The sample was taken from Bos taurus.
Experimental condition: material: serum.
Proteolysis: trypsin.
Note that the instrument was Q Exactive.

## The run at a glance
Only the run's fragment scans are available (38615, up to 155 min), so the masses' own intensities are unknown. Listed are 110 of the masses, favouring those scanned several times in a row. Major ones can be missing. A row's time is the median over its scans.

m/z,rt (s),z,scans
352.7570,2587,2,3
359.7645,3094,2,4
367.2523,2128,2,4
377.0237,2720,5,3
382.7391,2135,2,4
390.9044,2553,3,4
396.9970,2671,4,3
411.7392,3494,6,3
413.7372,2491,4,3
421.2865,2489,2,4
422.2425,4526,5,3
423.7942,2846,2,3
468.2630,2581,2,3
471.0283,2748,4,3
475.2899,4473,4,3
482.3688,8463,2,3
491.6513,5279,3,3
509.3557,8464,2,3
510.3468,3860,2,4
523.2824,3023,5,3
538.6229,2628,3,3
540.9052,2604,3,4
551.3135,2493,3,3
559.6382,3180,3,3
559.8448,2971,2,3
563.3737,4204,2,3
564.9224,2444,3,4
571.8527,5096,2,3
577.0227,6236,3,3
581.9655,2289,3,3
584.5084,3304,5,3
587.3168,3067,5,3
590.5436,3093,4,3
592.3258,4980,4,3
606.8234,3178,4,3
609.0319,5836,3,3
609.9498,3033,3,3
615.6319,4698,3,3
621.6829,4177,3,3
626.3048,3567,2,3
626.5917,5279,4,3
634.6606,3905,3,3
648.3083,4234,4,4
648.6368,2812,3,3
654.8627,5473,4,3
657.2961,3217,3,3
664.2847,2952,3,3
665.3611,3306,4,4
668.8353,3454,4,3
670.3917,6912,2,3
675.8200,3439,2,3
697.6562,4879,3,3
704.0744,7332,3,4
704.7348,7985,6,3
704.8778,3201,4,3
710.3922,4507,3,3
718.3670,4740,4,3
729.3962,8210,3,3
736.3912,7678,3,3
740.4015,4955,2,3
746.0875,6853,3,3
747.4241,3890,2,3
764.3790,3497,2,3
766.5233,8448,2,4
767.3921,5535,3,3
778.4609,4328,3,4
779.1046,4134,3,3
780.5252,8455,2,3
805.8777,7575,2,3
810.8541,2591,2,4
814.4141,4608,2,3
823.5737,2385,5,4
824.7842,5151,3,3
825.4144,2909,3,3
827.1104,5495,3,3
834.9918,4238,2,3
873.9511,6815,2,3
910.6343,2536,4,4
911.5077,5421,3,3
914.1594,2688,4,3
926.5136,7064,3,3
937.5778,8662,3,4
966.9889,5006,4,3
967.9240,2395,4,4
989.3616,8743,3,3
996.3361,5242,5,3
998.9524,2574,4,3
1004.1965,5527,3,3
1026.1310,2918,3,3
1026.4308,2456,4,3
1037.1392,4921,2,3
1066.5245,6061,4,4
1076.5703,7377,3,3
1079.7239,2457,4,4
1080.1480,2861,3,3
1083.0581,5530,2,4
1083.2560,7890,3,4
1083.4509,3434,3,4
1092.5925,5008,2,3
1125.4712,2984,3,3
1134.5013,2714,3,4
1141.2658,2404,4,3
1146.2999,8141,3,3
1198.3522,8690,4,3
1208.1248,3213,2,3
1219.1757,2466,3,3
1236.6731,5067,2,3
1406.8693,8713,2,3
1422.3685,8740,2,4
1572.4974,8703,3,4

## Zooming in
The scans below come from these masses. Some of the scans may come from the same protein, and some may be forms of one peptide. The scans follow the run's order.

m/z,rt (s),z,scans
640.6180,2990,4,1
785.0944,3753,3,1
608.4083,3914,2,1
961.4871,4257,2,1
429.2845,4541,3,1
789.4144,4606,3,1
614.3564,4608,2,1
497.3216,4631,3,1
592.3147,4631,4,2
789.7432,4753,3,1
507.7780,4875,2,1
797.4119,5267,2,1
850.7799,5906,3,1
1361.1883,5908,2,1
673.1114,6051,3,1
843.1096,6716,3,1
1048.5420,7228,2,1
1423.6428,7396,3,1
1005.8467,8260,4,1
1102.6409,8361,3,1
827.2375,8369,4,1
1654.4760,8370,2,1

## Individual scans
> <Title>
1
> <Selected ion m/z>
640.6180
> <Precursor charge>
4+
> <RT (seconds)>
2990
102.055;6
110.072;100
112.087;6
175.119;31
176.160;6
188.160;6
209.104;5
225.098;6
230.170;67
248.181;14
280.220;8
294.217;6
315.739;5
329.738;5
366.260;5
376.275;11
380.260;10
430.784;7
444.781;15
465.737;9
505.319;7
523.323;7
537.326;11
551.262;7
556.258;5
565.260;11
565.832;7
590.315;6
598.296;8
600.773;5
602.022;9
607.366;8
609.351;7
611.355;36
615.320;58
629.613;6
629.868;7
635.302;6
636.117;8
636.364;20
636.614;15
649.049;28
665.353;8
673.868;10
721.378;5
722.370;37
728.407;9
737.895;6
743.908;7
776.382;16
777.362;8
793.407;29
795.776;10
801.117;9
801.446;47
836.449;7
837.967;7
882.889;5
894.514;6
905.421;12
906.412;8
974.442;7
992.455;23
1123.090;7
Possible identities: {"[TMT6plex]-K[TMT6plex]ATEGQGSEQK[TMT6plex]IPGATNR": "almost certain, 99%"}
Source protein: Antithrombin-III (SERPINC1, P41361)
Assigned peaks:
175.119 y1
615.320 y6
728.407 y7
607.366 y9++
743.908 y12++
836.449 y14++
294.217 b1++
329.738 b2++
380.260 b3++
444.781 b4++
537.326 b6++
565.832 b7++
609.351 b8++
673.868 b9++
737.895 b10++
611.355 b11+++
649.049 b12+++
795.776 b17+++
598.296 y6-NH3
665.353 b9-NH3++
636.117 precursor-H2O++++
636.364 precursor-NH3++++
102.055 imm. E
112.087 imm. R-NH3
230.170 tag ion
636.614 precursor-NH3++++ M+1
Probably co-isolated: [TMT6plex]-TC[Carbamidomethyl]VADESHAGC[Carbamidomethyl]EK[TMT6plex], charge 3, m/z 641.31; its peaks: y1 376.275, y2 505.319, b3 590.315, y4 722.370, b5 776.382, y5 793.407, b6 905.421, b7 992.455

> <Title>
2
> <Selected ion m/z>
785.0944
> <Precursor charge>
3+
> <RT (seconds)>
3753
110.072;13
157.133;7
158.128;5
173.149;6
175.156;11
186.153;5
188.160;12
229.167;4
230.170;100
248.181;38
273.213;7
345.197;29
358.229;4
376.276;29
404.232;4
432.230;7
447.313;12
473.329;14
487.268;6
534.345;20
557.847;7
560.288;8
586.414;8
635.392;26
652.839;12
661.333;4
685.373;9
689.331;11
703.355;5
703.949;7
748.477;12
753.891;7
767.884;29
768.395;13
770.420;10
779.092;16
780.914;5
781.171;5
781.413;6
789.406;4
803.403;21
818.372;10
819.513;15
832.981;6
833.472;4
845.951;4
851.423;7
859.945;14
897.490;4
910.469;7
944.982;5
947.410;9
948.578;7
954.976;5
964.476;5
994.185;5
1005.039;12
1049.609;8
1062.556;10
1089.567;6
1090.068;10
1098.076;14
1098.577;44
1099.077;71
Possible identities: {"[TMT6plex]-DSQEEEK[TMT6plex]TEALTSAK[TMT6plex]": "almost certain, 99%"}
Source protein: Gelsolin (GSN, Q3SX14)
Assigned peaks:
376.276 y1
447.313 y2
534.345 y3
635.392 y4
748.477 y5
819.513 y6
1049.609 y8
832.981 y11++
897.490 y12++
1005.039 y14++
345.197 b1
432.230 b2
560.288 b3
689.331 b4
818.372 b5
947.410 b6
652.839 b7++
767.884 b9++
803.403 b10++
859.945 b11++
910.469 b12++
851.423 b11-NH3++
944.982 b13-H2O++
404.232 a2
661.333 a4
779.092 precursor-H2O+++
230.170 tag ion

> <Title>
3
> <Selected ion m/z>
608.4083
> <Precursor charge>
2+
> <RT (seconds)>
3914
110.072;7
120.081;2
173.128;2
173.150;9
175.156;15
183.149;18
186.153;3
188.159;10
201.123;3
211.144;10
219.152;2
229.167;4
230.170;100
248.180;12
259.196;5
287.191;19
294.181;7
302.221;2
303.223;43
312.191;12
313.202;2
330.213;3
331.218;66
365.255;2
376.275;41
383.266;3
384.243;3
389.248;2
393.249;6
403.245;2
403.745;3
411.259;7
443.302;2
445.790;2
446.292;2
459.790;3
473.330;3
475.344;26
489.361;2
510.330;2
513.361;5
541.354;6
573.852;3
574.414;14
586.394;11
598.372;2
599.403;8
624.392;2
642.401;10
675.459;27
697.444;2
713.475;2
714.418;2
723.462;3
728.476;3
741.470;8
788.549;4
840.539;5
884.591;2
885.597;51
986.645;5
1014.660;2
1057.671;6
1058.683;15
Possible identities: {"[TMT6plex]-TPITVVK[TMT6plex]": "almost certain, 99%"}
Source protein: Gelsolin (GSN, Q3SX14)
Assigned peaks:
376.275 y1
475.344 y2
574.414 y3
675.459 y4
788.549 y5
885.597 y6
443.302 y6++
331.218 b1
541.354 b3
642.401 b4
741.470 b5
840.539 b6
624.392 b4-H2O
723.462 b5-H2O
303.223 a1
513.361 a3
713.475 a5
599.403 precursor-H2O++
173.128 internal TV-CO
183.149 internal PI-CO
201.123 internal TV
211.144 internal PI
294.181 internal PIT-H2O
312.191 internal PIT
411.259 internal PITV
510.330 internal PITVV
230.170 tag ion

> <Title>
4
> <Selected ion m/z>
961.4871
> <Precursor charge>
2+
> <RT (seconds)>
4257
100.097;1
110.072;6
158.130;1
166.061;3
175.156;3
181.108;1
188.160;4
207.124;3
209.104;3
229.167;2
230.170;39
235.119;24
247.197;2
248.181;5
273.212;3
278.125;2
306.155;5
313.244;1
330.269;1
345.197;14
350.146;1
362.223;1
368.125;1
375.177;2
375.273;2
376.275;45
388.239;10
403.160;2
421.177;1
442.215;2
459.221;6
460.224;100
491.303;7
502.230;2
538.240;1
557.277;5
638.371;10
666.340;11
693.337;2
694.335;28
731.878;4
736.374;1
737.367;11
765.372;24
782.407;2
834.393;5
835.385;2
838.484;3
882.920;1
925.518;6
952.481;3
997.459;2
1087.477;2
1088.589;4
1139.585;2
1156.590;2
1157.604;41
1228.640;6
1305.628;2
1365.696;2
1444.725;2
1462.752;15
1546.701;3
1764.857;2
Possible identities: none found

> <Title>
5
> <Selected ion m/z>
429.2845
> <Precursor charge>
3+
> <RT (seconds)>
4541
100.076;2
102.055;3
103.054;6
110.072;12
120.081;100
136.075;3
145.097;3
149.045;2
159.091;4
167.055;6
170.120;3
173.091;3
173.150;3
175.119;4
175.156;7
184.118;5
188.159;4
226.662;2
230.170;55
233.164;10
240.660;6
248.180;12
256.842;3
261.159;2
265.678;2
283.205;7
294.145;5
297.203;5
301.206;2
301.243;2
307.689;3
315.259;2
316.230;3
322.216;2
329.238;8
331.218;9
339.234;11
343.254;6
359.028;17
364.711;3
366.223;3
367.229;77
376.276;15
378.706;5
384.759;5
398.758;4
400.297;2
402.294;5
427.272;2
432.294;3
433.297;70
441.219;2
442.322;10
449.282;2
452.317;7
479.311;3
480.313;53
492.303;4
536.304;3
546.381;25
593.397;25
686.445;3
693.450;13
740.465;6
Possible identities: {"[TMT6plex]-HILFLGK[TMT6plex]": "almost certain, 99%"}
Source protein: Plasma serine protease inhibitor (SERPINA5, Q9N2I2)
Assigned peaks:
376.276 y1
433.297 y2
546.381 y3
693.450 y4
367.229 b1
184.118 b1++
480.313 b2
240.660 b2++
593.397 b3
297.203 b3++
740.465 b4
339.234 a1
452.317 a2
233.164 internal LF-CO
261.159 internal LF
110.072 imm. H
120.081 imm. F
230.170 tag ion

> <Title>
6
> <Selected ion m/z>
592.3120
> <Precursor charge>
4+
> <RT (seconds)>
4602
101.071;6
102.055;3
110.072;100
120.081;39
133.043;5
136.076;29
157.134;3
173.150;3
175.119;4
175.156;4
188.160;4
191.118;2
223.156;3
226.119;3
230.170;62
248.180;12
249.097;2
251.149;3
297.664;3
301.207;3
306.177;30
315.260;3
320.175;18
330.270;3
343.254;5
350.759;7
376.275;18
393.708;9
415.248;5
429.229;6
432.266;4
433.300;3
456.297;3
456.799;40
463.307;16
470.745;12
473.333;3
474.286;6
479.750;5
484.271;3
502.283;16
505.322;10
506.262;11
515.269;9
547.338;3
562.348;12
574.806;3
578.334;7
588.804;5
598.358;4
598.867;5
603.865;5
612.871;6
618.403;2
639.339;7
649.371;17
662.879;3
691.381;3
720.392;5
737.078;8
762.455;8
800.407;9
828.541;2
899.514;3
Possible identities: {"[TMT6plex]-ANSHFATAFYQHLADSK[TMT6plex]": "almost certain, 99%"}
Source protein: Antithrombin-III (SERPINC1, P41361)
Assigned peaks:
376.275 y1
463.307 y2
578.334 y3
649.371 y4
762.455 y5
899.514 y6
301.207 b1
415.248 b2
502.283 b3
639.339 b4
320.175 b4++
393.708 b5++
429.229 b6++
479.750 b7++
515.269 b8++
588.804 b9++
484.271 b3-H2O
470.745 b7-H2O++
506.262 b8-H2O++
474.286 a3
223.156 internal HL-CO
251.149 internal HL
101.071 imm. Q
110.072 imm. H
120.081 imm. F
136.076 imm. Y
230.170 tag ion

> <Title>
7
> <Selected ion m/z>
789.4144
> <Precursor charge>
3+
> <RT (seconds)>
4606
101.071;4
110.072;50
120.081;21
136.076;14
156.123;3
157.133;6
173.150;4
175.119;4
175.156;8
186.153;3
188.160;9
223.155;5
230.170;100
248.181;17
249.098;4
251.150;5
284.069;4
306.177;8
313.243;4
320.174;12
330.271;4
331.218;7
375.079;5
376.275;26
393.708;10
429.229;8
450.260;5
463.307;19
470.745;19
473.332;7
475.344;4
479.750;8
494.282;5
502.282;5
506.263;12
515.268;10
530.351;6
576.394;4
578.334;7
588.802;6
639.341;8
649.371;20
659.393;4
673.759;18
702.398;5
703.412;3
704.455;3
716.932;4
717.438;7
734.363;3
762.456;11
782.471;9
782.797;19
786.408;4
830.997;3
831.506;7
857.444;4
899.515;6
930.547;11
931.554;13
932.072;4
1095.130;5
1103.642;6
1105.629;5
Same neutral mass as scan 6, at another charge and at about the same time. Recurring here: scan 6's b8++, b9++, y1, y2, y3, y4, y5 and y6.
Possible identities: {"[TMT6plex]-ANSHFATAFYQHLADSK[TMT6plex]": "almost certain, 99%"}
Source protein: Antithrombin-III (SERPINC1, P41361)
Assigned peaks:
376.275 y1
463.307 y2
578.334 y3
649.371 y4
762.456 y5
899.515 y6
450.260 y6++
502.282 b3
639.341 b4
320.174 b4++
786.408 b5
393.708 b5++
857.444 b6
429.229 b6++
479.750 b7++
515.268 b8++
588.802 b9++
734.363 b11++
470.745 b7-H2O++
506.263 b8-H2O++
223.155 internal HL-CO
251.150 internal HL
101.071 imm. Q
110.072 imm. H
120.081 imm. F
136.076 imm. Y
230.170 tag ion

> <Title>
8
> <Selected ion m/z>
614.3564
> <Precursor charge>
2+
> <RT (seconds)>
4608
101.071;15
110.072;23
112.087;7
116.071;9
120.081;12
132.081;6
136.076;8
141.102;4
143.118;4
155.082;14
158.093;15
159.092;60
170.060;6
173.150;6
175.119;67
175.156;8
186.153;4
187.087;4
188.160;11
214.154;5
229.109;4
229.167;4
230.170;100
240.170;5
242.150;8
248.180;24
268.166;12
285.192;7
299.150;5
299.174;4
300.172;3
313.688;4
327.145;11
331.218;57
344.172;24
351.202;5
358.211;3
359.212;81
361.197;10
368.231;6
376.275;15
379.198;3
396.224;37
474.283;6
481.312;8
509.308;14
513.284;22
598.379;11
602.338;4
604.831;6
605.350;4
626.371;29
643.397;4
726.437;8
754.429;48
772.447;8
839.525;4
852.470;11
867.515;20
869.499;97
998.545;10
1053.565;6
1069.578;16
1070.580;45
Possible identities: {"[TMT6plex]-EPGLQIWR": "almost certain, 99%"}
Source protein: Gelsolin (GSN, Q3SX14)
Assigned peaks:
175.119 y1
361.197 y2
474.283 y3
602.338 y4
358.211 y5++
772.447 y6
869.499 y7
359.212 b1
513.284 b3
626.371 b4
754.429 b5
867.515 b6
158.093 y1-NH3
344.172 y2-NH3
852.470 y7-NH3
331.218 a1
598.379 a4
726.437 a5
605.350 precursor-H2O++
155.082 internal PG
214.154 internal LQ-CO
242.150 internal LQ
268.166 internal PGL
300.172 internal IW
396.224 internal PGLQ
509.308 internal PGLQI
101.071 imm. Q
112.087 imm. R-NH3
159.092 imm. W
230.170 tag ion

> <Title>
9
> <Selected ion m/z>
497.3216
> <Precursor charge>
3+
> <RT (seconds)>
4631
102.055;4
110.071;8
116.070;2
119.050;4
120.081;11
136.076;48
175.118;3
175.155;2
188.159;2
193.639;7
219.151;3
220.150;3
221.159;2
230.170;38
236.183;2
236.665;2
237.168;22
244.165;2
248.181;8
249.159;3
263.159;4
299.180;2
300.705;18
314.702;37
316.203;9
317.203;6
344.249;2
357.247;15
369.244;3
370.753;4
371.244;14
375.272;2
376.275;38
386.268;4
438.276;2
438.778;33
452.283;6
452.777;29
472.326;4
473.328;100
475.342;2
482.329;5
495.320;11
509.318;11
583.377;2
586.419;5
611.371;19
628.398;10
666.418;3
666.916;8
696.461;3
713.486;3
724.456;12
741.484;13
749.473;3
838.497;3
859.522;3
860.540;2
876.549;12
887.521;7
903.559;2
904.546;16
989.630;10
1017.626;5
Possible identities: {"[TMT6plex]-RLELYLPK[TMT6plex]": "almost certain, 99%"}
Source protein: Plasma serine protease inhibitor (SERPINA5, Q9N2I2)
Assigned peaks:
376.275 y1
473.328 y2
237.168 y2++
749.473 y4
386.268 b1
193.639 b1++
628.398 b3
314.702 b3++
741.484 b4
371.244 b4++
904.546 b5
452.777 b5++
1017.626 b6
509.318 b6++
482.329 b2-NH3
611.371 b3-NH3
724.456 b4-NH3
887.521 b5-NH3
713.486 a4
876.549 a5
989.630 a6
102.055 imm. E
136.076 imm. Y
230.170 tag ion

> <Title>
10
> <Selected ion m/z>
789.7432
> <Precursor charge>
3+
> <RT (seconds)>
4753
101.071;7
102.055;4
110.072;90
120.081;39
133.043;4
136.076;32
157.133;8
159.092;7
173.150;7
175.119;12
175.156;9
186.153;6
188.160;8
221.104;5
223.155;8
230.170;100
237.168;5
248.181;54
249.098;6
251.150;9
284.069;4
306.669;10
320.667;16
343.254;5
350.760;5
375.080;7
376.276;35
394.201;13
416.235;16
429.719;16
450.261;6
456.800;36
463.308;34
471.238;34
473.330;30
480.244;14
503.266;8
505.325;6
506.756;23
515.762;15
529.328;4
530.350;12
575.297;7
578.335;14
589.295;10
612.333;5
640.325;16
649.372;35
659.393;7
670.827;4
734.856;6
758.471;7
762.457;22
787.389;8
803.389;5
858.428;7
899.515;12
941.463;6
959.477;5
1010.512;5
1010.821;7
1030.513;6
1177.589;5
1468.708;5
Compared with scan 7, the neutral mass is about 0.99 Da heavier. Recurring here: scan 7's y1, y2, y3, y4, y5, y6 and y6++. Moved by the same mass, divided by the ion's charge: that scan's b3 to 503.266, b4 to 640.325, b4++ to 320.667, b5 to 787.389, b5++ to 394.201.
Possible identities: {"[TMT6plex]-AN[Deamidated]SHFATAFYQHLADSK[TMT6plex]": "almost certain, 98%"}
Source protein: Antithrombin-III (SERPINC1, P41361)
Assigned peaks:
376.276 y1
463.308 y2
578.335 y3
649.372 y4
762.457 y5
899.515 y6
450.261 y6++
416.235 b2
503.266 b3
640.325 b4
320.667 b4++
787.389 b5
394.201 b5++
858.428 b6
429.719 b6++
959.477 b7
480.244 b7++
1030.513 b8
515.762 b8++
1177.589 b9
589.295 b9++
670.827 b10++
1468.708 b11
734.856 b11++
803.389 b12++
223.155 y2-H2O++
941.463 b7-H2O
471.238 b7-H2O++
506.756 b8-H2O++
612.333 a4
251.150 internal HL
101.071 imm. Q
110.072 imm. H
120.081 imm. F
136.076 imm. Y
230.170 tag ion

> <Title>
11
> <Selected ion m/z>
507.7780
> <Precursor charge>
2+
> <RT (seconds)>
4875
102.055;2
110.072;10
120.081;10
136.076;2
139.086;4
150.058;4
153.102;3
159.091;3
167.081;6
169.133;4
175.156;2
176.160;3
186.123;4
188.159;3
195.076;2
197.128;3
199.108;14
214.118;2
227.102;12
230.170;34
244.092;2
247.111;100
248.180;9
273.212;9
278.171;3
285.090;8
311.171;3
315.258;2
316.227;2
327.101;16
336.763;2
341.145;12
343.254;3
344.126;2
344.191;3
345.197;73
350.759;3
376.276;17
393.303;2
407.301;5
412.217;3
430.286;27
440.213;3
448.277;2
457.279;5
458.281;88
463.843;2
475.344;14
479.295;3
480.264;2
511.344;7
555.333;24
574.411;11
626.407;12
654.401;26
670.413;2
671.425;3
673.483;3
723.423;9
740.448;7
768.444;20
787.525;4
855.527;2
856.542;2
Possible identities: {"[TMT6plex]-DIPVNPM": "almost certain, 98%"}
Source protein: Antithrombin-III (SERPINC1, P41361)
Assigned peaks:
150.058 y1
247.111 y2
345.197 b1
458.281 b2
555.333 b3
654.401 b4
768.444 b5
344.126 y3-NH3
430.286 a2
626.407 a4
740.448 a5
169.133 internal PV-CO
186.123 internal VN-CO
197.128 internal PV
214.118 internal VN
311.171 internal PVN
230.170 tag ion

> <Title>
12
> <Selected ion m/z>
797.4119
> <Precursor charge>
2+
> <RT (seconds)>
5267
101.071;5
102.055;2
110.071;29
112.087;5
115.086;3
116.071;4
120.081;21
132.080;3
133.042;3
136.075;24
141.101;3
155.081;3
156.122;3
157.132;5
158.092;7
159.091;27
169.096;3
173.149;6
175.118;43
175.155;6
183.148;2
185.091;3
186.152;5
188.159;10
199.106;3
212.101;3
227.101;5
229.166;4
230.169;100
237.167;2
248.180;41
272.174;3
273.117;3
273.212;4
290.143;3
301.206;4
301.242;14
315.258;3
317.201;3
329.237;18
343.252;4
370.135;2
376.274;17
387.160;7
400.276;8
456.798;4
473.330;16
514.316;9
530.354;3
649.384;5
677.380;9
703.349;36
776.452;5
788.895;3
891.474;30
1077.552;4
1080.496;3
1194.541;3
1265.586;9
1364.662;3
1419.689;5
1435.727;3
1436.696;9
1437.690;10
Possible identities: {"[TMT6plex]-VANYVDWINDR": "almost certain, 99%"}
Source protein: Serine protease HGFAC (HGFAC, E1BCW0)
Assigned peaks:
175.118 y1
290.143 y2
703.349 y5
1194.541 y9
1265.586 y10
329.237 b1
400.276 b2
514.316 b3
677.380 b4
776.452 b5
891.474 b6
1077.552 b7
158.092 y1-NH3
273.117 y2-NH3
387.160 y3-NH3
301.242 a1
649.384 a4
788.895 precursor-NH3++
112.087 imm. R-NH3
136.075 imm. Y
159.091 imm. W
230.169 tag ion

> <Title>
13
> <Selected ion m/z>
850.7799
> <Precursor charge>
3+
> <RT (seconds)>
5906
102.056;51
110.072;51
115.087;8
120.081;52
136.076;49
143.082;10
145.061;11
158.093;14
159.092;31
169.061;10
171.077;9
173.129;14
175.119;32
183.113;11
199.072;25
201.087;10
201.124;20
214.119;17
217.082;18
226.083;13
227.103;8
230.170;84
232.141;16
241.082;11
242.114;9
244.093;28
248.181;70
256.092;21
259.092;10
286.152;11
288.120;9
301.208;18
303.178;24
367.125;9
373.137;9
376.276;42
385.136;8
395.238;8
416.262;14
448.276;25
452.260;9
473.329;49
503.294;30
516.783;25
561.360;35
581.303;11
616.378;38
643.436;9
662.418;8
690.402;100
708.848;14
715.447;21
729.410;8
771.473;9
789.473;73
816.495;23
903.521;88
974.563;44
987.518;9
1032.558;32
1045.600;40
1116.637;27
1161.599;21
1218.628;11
Possible identities: {"[TMT6plex]-AFLEVNEEGSEAAASTVISIAGR": "almost certain, 99%"}
Source protein: Antithrombin-III (SERPINC1, P41361)
Assigned peaks:
175.119 y1
232.141 y2
303.178 y3
416.262 y4
503.294 y5
616.378 y6
715.447 y7
816.495 y8
974.563 y10
1045.600 y11
1116.637 y12
301.208 b1
448.276 b2
561.360 b3
690.402 b4
789.473 b5
903.521 b6
1032.558 b7
1161.599 b8
1218.628 b9
158.093 y1-NH3
286.152 y3-NH3
115.087 internal AA-CO
143.082 internal AA
145.061 internal GS
173.129 internal TV-CO
183.113 internal TV-H2O
199.072 internal SE-H2O
201.087 internal EA
201.124 internal TV
214.119 internal VN
217.082 internal SE
226.083 internal NE-H2O
241.082 internal EE-H2O
244.093 internal NE
259.092 internal EE
288.120 internal SEA
373.137 internal NEE
102.056 imm. E
120.081 imm. F
230.170 tag ion

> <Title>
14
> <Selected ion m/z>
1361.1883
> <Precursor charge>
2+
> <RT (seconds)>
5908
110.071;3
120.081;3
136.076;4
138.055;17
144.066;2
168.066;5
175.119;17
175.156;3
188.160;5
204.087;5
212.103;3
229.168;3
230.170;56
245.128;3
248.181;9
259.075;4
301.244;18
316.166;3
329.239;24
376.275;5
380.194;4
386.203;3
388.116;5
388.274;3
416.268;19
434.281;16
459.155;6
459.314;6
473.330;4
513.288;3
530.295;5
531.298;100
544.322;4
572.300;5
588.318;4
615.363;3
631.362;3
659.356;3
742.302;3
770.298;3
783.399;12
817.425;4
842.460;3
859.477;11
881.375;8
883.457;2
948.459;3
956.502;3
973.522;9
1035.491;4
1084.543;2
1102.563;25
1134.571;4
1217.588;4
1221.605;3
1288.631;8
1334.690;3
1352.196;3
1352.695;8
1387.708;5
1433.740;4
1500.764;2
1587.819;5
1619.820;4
Possible identities: {"[TMT6plex]-VSN[Deamidated]GAGTMSVSLVADENPFAQGALR": "almost certain, 99%"}
Source protein: Gelsolin (GSN, Q3SX14)
Assigned peaks:
175.119 y1
544.322 y5
615.363 y6
859.477 y8
973.522 y9
1102.563 y10
1217.588 y11
1288.631 y12
1387.708 y13
1500.764 y14
1587.819 y15
329.239 b1
416.268 b2
531.298 b3
588.318 b4
659.356 b5
817.425 b7
948.459 b8
1035.491 b9
1134.571 b10
1221.605 b11
1334.690 b12
1433.740 b13
1619.820 b15
842.460 y8-NH3
956.502 y9-NH3
1084.543 y10-H2O
513.288 b3-H2O
301.244 a1
388.274 a2
631.362 a5
1352.196 precursor-H2O++
1352.695 precursor-NH3++
212.103 internal NP
245.128 internal PF
316.166 internal PFA
120.081 imm. F
230.170 tag ion

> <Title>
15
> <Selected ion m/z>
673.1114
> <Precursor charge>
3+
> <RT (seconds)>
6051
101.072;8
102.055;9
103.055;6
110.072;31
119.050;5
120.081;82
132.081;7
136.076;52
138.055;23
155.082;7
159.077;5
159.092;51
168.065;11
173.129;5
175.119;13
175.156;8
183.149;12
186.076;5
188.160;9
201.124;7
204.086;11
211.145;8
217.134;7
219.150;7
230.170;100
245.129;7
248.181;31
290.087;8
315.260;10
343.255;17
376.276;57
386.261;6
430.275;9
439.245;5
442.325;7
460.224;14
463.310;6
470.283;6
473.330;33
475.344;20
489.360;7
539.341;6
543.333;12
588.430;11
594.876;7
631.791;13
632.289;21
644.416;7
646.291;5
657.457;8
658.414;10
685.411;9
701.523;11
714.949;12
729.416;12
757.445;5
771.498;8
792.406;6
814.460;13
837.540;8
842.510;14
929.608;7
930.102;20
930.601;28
Possible identities: {"[TMT6plex]-IVFNRPFLVLIVK[TMT6plex] with an M+1 precursor": "almost certain, 99%"}
Source protein: Plasma serine protease inhibitor (SERPINA5, Q9N2I2)
Assigned peaks:
376.276 y1
475.344 y2
588.430 y3
701.523 y4
657.457 y9++
837.540 y12++
343.255 b1
442.325 b2
430.275 b5++
658.414 b9++
714.949 b10++
771.498 b11++
685.411 b4-H2O
842.510 b5-NH3
470.283 b6-NH3++
543.333 b7-H2O++
315.260 a1
120.081 imm. F
230.170 tag ion

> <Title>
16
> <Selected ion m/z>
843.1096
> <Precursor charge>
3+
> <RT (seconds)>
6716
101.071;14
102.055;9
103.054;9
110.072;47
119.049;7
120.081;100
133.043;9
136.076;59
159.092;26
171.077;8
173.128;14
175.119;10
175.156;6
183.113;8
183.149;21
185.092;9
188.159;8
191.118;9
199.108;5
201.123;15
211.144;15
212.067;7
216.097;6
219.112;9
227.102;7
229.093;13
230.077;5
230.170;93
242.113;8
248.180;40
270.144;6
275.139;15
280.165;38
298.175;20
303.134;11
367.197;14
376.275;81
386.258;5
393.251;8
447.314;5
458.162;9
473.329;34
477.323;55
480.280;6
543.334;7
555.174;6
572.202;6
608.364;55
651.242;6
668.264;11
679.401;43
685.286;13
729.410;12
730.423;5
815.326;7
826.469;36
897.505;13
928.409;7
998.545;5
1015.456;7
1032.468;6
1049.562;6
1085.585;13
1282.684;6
Possible identities: {"NNNDNIFLSPLSISTAFAMTK[TMT6plex]": "almost certain, 99%"}
Source protein: Antithrombin-III (SERPINC1, P41361)
Assigned peaks:
376.275 y1
477.323 y2
608.364 y3
679.401 y4
826.469 y5
897.505 y6
998.545 y7
1085.585 y8
229.093 b2
458.162 b4
572.202 b5
685.286 b6
1032.468 b9
212.067 b2-NH3
555.174 b5-NH3
668.264 b6-NH3
815.326 b7-NH3
928.409 b8-NH3
173.128 internal LS-CO
183.113 internal LS-H2O
183.149 internal PL-CO
185.092 internal SP
191.118 internal AF-CO
201.123 internal LS
211.144 internal PL
219.112 internal AF
230.077 internal ND
280.165 internal LSP-H2O
298.175 internal LSP
120.081 imm. F
230.170 tag ion

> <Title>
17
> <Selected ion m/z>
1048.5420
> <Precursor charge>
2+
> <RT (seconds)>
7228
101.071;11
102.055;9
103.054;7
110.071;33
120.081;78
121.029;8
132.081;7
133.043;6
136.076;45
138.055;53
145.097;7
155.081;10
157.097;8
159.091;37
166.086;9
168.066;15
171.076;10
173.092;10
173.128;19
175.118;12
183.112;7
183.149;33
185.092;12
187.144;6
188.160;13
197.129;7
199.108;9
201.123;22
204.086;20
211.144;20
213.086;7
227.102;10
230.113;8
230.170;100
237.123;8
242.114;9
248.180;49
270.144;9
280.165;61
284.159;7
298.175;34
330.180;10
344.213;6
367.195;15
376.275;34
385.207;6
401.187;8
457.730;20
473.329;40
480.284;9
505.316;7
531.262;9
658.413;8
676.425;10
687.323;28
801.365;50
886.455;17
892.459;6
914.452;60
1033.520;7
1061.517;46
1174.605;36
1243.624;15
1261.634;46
Possible identities: {"[TMT6plex]-NNNDNIFLSPLSISTAF": "almost certain, 99%"}
Source protein: Antithrombin-III (SERPINC1, P41361)
Assigned peaks:
166.086 y1
237.123 y2
344.213 b1
687.323 b4
801.365 b5
914.452 b6
1061.517 b7
1174.605 b8
1261.634 b9
1243.624 b9-H2O
886.455 a6
1033.520 a7
280.165 internal LSP-H2O
298.175 internal LSP
385.207 internal SPLS
120.081 imm. F
230.170 tag ion

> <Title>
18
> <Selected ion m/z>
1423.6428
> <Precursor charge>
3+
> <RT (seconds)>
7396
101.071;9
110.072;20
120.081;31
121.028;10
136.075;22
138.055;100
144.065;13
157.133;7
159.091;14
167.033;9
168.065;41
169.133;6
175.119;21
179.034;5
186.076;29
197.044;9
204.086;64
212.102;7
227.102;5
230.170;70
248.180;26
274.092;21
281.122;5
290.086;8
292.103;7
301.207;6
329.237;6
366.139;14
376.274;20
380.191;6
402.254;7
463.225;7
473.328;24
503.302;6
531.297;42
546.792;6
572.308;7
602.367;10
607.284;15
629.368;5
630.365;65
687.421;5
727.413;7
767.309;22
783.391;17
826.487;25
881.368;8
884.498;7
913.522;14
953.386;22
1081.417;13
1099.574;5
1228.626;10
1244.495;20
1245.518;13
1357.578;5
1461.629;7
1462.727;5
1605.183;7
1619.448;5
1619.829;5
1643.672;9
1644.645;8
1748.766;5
Possible identities: {"[TMT6plex]-ATEVPVSWESFNN[Deamidated]GDC[Carbamidomethyl]FILDLGNDIYQWC[Carbamidomethyl]GSSSNR with an M+1 precursor": "more likely than not, 65%", "[TMT6plex]-ATEVPVSWESFN[Deamidated]NGDC[Carbamidomethyl]FILDLGNDIYQWC[Carbamidomethyl]GSSSNR with an M+1 precursor": "less likely, 10%", "[TMT6plex]-ATEVPVSWESFNNGDC[Carbamidomethyl]FILDLGNDIYQWC[Carbamidomethyl]GSSSNR with an M+2 precursor": "less likely, 5%"}
Source protein: Gelsolin (GSN, Q3SX14)
Assigned peaks (first sequence):
175.119 y1
463.225 y4
607.284 y6
767.309 y7
953.386 y8
1244.495 y10
1357.578 y11
1643.672 y14
301.207 b1
402.254 b2
531.297 b3
630.365 b4
727.413 b5
826.487 b6
913.522 b7
1228.626 b9
1462.727 b11
503.302 a3
602.367 a4
101.071 imm. Q
120.081 imm. F
136.075 imm. Y
159.091 imm. W
230.170 tag ion

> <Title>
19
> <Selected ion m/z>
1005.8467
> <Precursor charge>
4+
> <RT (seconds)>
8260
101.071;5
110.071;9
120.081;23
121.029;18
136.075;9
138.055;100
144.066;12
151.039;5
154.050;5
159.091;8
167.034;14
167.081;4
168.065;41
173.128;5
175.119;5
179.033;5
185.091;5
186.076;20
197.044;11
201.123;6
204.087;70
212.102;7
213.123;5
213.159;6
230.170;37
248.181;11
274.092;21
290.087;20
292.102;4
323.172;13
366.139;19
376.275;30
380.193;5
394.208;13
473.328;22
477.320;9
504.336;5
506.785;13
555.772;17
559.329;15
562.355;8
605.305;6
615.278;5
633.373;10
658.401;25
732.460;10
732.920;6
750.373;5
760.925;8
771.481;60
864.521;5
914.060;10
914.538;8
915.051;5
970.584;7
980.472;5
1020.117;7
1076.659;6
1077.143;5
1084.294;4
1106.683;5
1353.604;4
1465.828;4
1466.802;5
Possible identities: {"[TMT6plex]-ITDVIPPQAINEFTVLVLVNTIYFK[TMT6plex]GLWK[TMT6plex] with an M+1 precursor": "highly likely, 85%"}
Source protein: Antithrombin-III (SERPINC1, P41361)
Assigned peaks:
376.275 y1
562.355 y2
732.460 y4
864.521 y10++
914.060 y11++
970.584 y12++
1020.117 y13++
1076.659 y14++
559.329 b3
658.401 b4
771.481 b5
323.172 internal PPQ
394.208 internal PPQA
101.071 imm. Q
120.081 imm. F
136.075 imm. Y
159.091 imm. W
230.170 tag ion

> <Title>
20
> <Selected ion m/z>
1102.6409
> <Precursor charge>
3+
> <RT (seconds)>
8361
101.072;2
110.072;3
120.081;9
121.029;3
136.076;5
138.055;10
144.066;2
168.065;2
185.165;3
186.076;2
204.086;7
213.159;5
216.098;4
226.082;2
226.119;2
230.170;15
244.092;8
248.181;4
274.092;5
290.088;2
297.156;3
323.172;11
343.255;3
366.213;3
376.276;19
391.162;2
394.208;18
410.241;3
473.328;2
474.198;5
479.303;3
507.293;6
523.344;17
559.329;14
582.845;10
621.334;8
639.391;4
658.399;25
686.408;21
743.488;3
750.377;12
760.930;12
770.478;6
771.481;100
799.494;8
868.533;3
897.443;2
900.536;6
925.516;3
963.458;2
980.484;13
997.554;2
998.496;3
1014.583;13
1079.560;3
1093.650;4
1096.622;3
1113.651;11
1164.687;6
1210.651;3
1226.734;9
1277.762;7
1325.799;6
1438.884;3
Possible identities: {"[TMT6plex]-ITDVIPPQAINEFTVLVLVNTIYFK[TMT6plex]": "almost certain, 99%"}
Source protein: Antithrombin-III (SERPINC1, P41361)
Assigned peaks:
376.276 y1
523.344 y2
686.408 y3
799.494 y4
900.536 y5
1014.583 y6
1113.651 y7
1226.734 y8
1325.799 y9
1438.884 y10
343.255 b1
559.329 b3
658.399 b4
771.481 b5
868.533 b6
1093.650 b8
1164.687 b9
1277.762 b10
997.554 y6-NH3
743.488 a5
185.165 internal VI-CO
213.159 internal VI
216.098 internal NT
226.082 internal NE-H2O
226.119 internal PQ
244.092 internal NE
297.156 internal PQA
323.172 internal PPQ
391.162 internal NEF
394.208 internal PPQA
410.241 internal PQAI
507.293 internal PPQAI
621.334 internal PPQAIN
101.072 imm. Q
120.081 imm. F
136.076 imm. Y
230.170 tag ion

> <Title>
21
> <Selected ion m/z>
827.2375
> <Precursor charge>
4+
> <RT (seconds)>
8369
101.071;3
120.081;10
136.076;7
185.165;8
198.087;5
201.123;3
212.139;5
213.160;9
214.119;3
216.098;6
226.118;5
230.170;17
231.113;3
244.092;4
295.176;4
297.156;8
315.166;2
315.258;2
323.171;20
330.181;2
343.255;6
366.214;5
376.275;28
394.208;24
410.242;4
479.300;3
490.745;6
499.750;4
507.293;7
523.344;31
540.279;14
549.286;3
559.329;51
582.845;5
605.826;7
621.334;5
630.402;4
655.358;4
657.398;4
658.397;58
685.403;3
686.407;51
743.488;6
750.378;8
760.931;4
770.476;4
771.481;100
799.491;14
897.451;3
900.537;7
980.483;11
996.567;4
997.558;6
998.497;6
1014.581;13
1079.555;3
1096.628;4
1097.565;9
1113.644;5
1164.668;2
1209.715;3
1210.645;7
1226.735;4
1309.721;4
Same neutral mass as scan 20, at another charge and at about the same time. The peaks in common include scan 20's y1, y2, y3, y4, y5, y6, y7 and y8.
Possible identities: {"[TMT6plex]-ITDVIPPQAINEFTVLVLVNTIYFK[TMT6plex]": "almost certain, 99%"}
Source protein: Antithrombin-III (SERPINC1, P41361)
Assigned peaks:
376.275 y1
523.344 y2
686.407 y3
799.491 y4
900.537 y5
1014.581 y6
1113.644 y7
1226.735 y8
343.255 b1
559.329 b3
658.397 b4
771.481 b5
996.567 y6-H2O
997.558 y6-NH3
1096.628 y7-NH3
1209.715 y8-NH3
315.258 a1
630.402 a4
743.488 a5
185.165 internal VI-CO
198.087 internal NT-H2O
201.123 internal TV
213.160 internal VI
214.119 internal VN
216.098 internal NT
226.118 internal PQ
244.092 internal NE
297.156 internal PQA
315.166 internal VNT
323.171 internal PPQ
394.208 internal PPQA
410.242 internal PQAI
507.293 internal PPQAI
621.334 internal PPQAIN
101.071 imm. Q
120.081 imm. F
136.076 imm. Y
230.170 tag ion

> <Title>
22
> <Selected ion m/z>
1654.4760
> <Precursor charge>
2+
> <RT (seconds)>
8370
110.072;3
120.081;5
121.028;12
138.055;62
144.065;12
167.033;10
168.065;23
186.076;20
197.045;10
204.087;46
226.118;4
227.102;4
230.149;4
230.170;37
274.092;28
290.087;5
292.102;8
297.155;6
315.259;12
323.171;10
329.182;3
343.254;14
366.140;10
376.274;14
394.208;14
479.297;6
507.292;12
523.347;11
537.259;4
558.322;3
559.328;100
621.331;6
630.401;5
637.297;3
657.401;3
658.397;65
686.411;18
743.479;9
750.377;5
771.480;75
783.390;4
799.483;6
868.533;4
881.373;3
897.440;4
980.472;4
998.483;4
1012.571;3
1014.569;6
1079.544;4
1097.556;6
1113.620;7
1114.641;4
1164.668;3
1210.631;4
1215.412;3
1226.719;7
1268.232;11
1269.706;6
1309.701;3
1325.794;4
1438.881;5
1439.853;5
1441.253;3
Possible identities: {"[TMT6plex]-ITDVIPPQAINEFTVLVLVNTIYFK[TMT6plex] with an M+2 precursor": "almost certain, 98%"}
Source protein: Antithrombin-III (SERPINC1, P41361)
Assigned peaks:
376.274 y1
523.347 y2
686.411 y3
799.483 y4
1014.569 y6
1226.719 y8
1325.794 y9
1438.881 y10
1268.232 y20++
343.254 b1
559.328 b3
658.397 b4
771.480 b5
868.533 b6
1164.668 b9
315.259 a1
630.401 a4
226.118 internal PQ
297.155 internal PQA
323.171 internal PPQ
329.182 internal NTI
394.208 internal PPQA
507.292 internal PPQAI
621.331 internal PPQAIN
120.081 imm. F
230.170 tag ion

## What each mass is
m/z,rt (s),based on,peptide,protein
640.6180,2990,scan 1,[TMT6plex]-K[TMT6plex]ATEGQGSEQK[TMT6plex]IPGATNR,SERPINC1
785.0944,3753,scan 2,[TMT6plex]-DSQEEEK[TMT6plex]TEALTSAK[TMT6plex],GSN
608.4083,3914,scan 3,[TMT6plex]-TPITVVK[TMT6plex],GSN
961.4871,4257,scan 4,unassigned,-
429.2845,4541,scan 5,[TMT6plex]-HILFLGK[TMT6plex],SERPINA5
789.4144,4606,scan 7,[TMT6plex]-ANSHFATAFYQHLADSK[TMT6plex],SERPINC1
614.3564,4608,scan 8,[TMT6plex]-EPGLQIWR,GSN
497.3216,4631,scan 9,[TMT6plex]-RLELYLPK[TMT6plex],SERPINA5
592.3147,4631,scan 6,[TMT6plex]-ANSHFATAFYQHLADSK[TMT6plex],SERPINC1
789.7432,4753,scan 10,[TMT6plex]-AN[Deamidated]SHFATAFYQHLADSK[TMT6plex],SERPINC1
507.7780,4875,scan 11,[TMT6plex]-DIPVNPM,SERPINC1
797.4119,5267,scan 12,[TMT6plex]-VANYVDWINDR,HGFAC
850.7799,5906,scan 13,[TMT6plex]-AFLEVNEEGSEAAASTVISIAGR,SERPINC1
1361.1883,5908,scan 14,[TMT6plex]-VSN[Deamidated]GAGTMSVSLVADENPFAQGALR,GSN
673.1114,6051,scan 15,[TMT6plex]-IVFNRPFLVLIVK[TMT6plex] with an M+1 precursor,SERPINA5
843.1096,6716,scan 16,NNNDNIFLSPLSISTAFAMTK[TMT6plex],SERPINC1
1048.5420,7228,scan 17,[TMT6plex]-NNNDNIFLSPLSISTAF,SERPINC1
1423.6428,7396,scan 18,[TMT6plex]-ATEVPVSWESFNN[Deamidated]GDC[Carbamidomethyl]FILDLGNDIYQWC[Carbamidomethyl]GSSSNR with an M+1 precursor (uncertain),GSN
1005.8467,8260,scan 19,[TMT6plex]-ITDVIPPQAINEFTVLVLVNTIYFK[TMT6plex]GLWK[TMT6plex] with an M+1 precursor,SERPINC1
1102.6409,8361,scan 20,[TMT6plex]-ITDVIPPQAINEFTVLVLVNTIYFK[TMT6plex],SERPINC1
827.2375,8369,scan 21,[TMT6plex]-ITDVIPPQAINEFTVLVLVNTIYFK[TMT6plex],SERPINC1
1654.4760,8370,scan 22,[TMT6plex]-ITDVIPPQAINEFTVLVLVNTIYFK[TMT6plex] with an M+2 precursor,SERPINC1

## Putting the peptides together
- Scans 1, 6, 7, 10, 11, 13, 16, 17, 19, 20, 21 and 22: 8 peptides of Antithrombin-III (SERPINC1, P41361). These scans cover residues 47-53, 62-79, 87-124, 231-259 and 404-426 of its 465 residues.
- Scans 2, 3, 8, 14 and 18: 5 peptides of Gelsolin (GSN, Q3SX14). These scans cover residues 14-21, 149-183, 252-276, 663-677 and 691-697 of its 731 residues.
- Scans 5, 9 and 15: 3 peptides of Plasma serine protease inhibitor (SERPINA5, Q9N2I2). These scans cover residues 294-301, 378-390 and 394-400 of its 404 residues.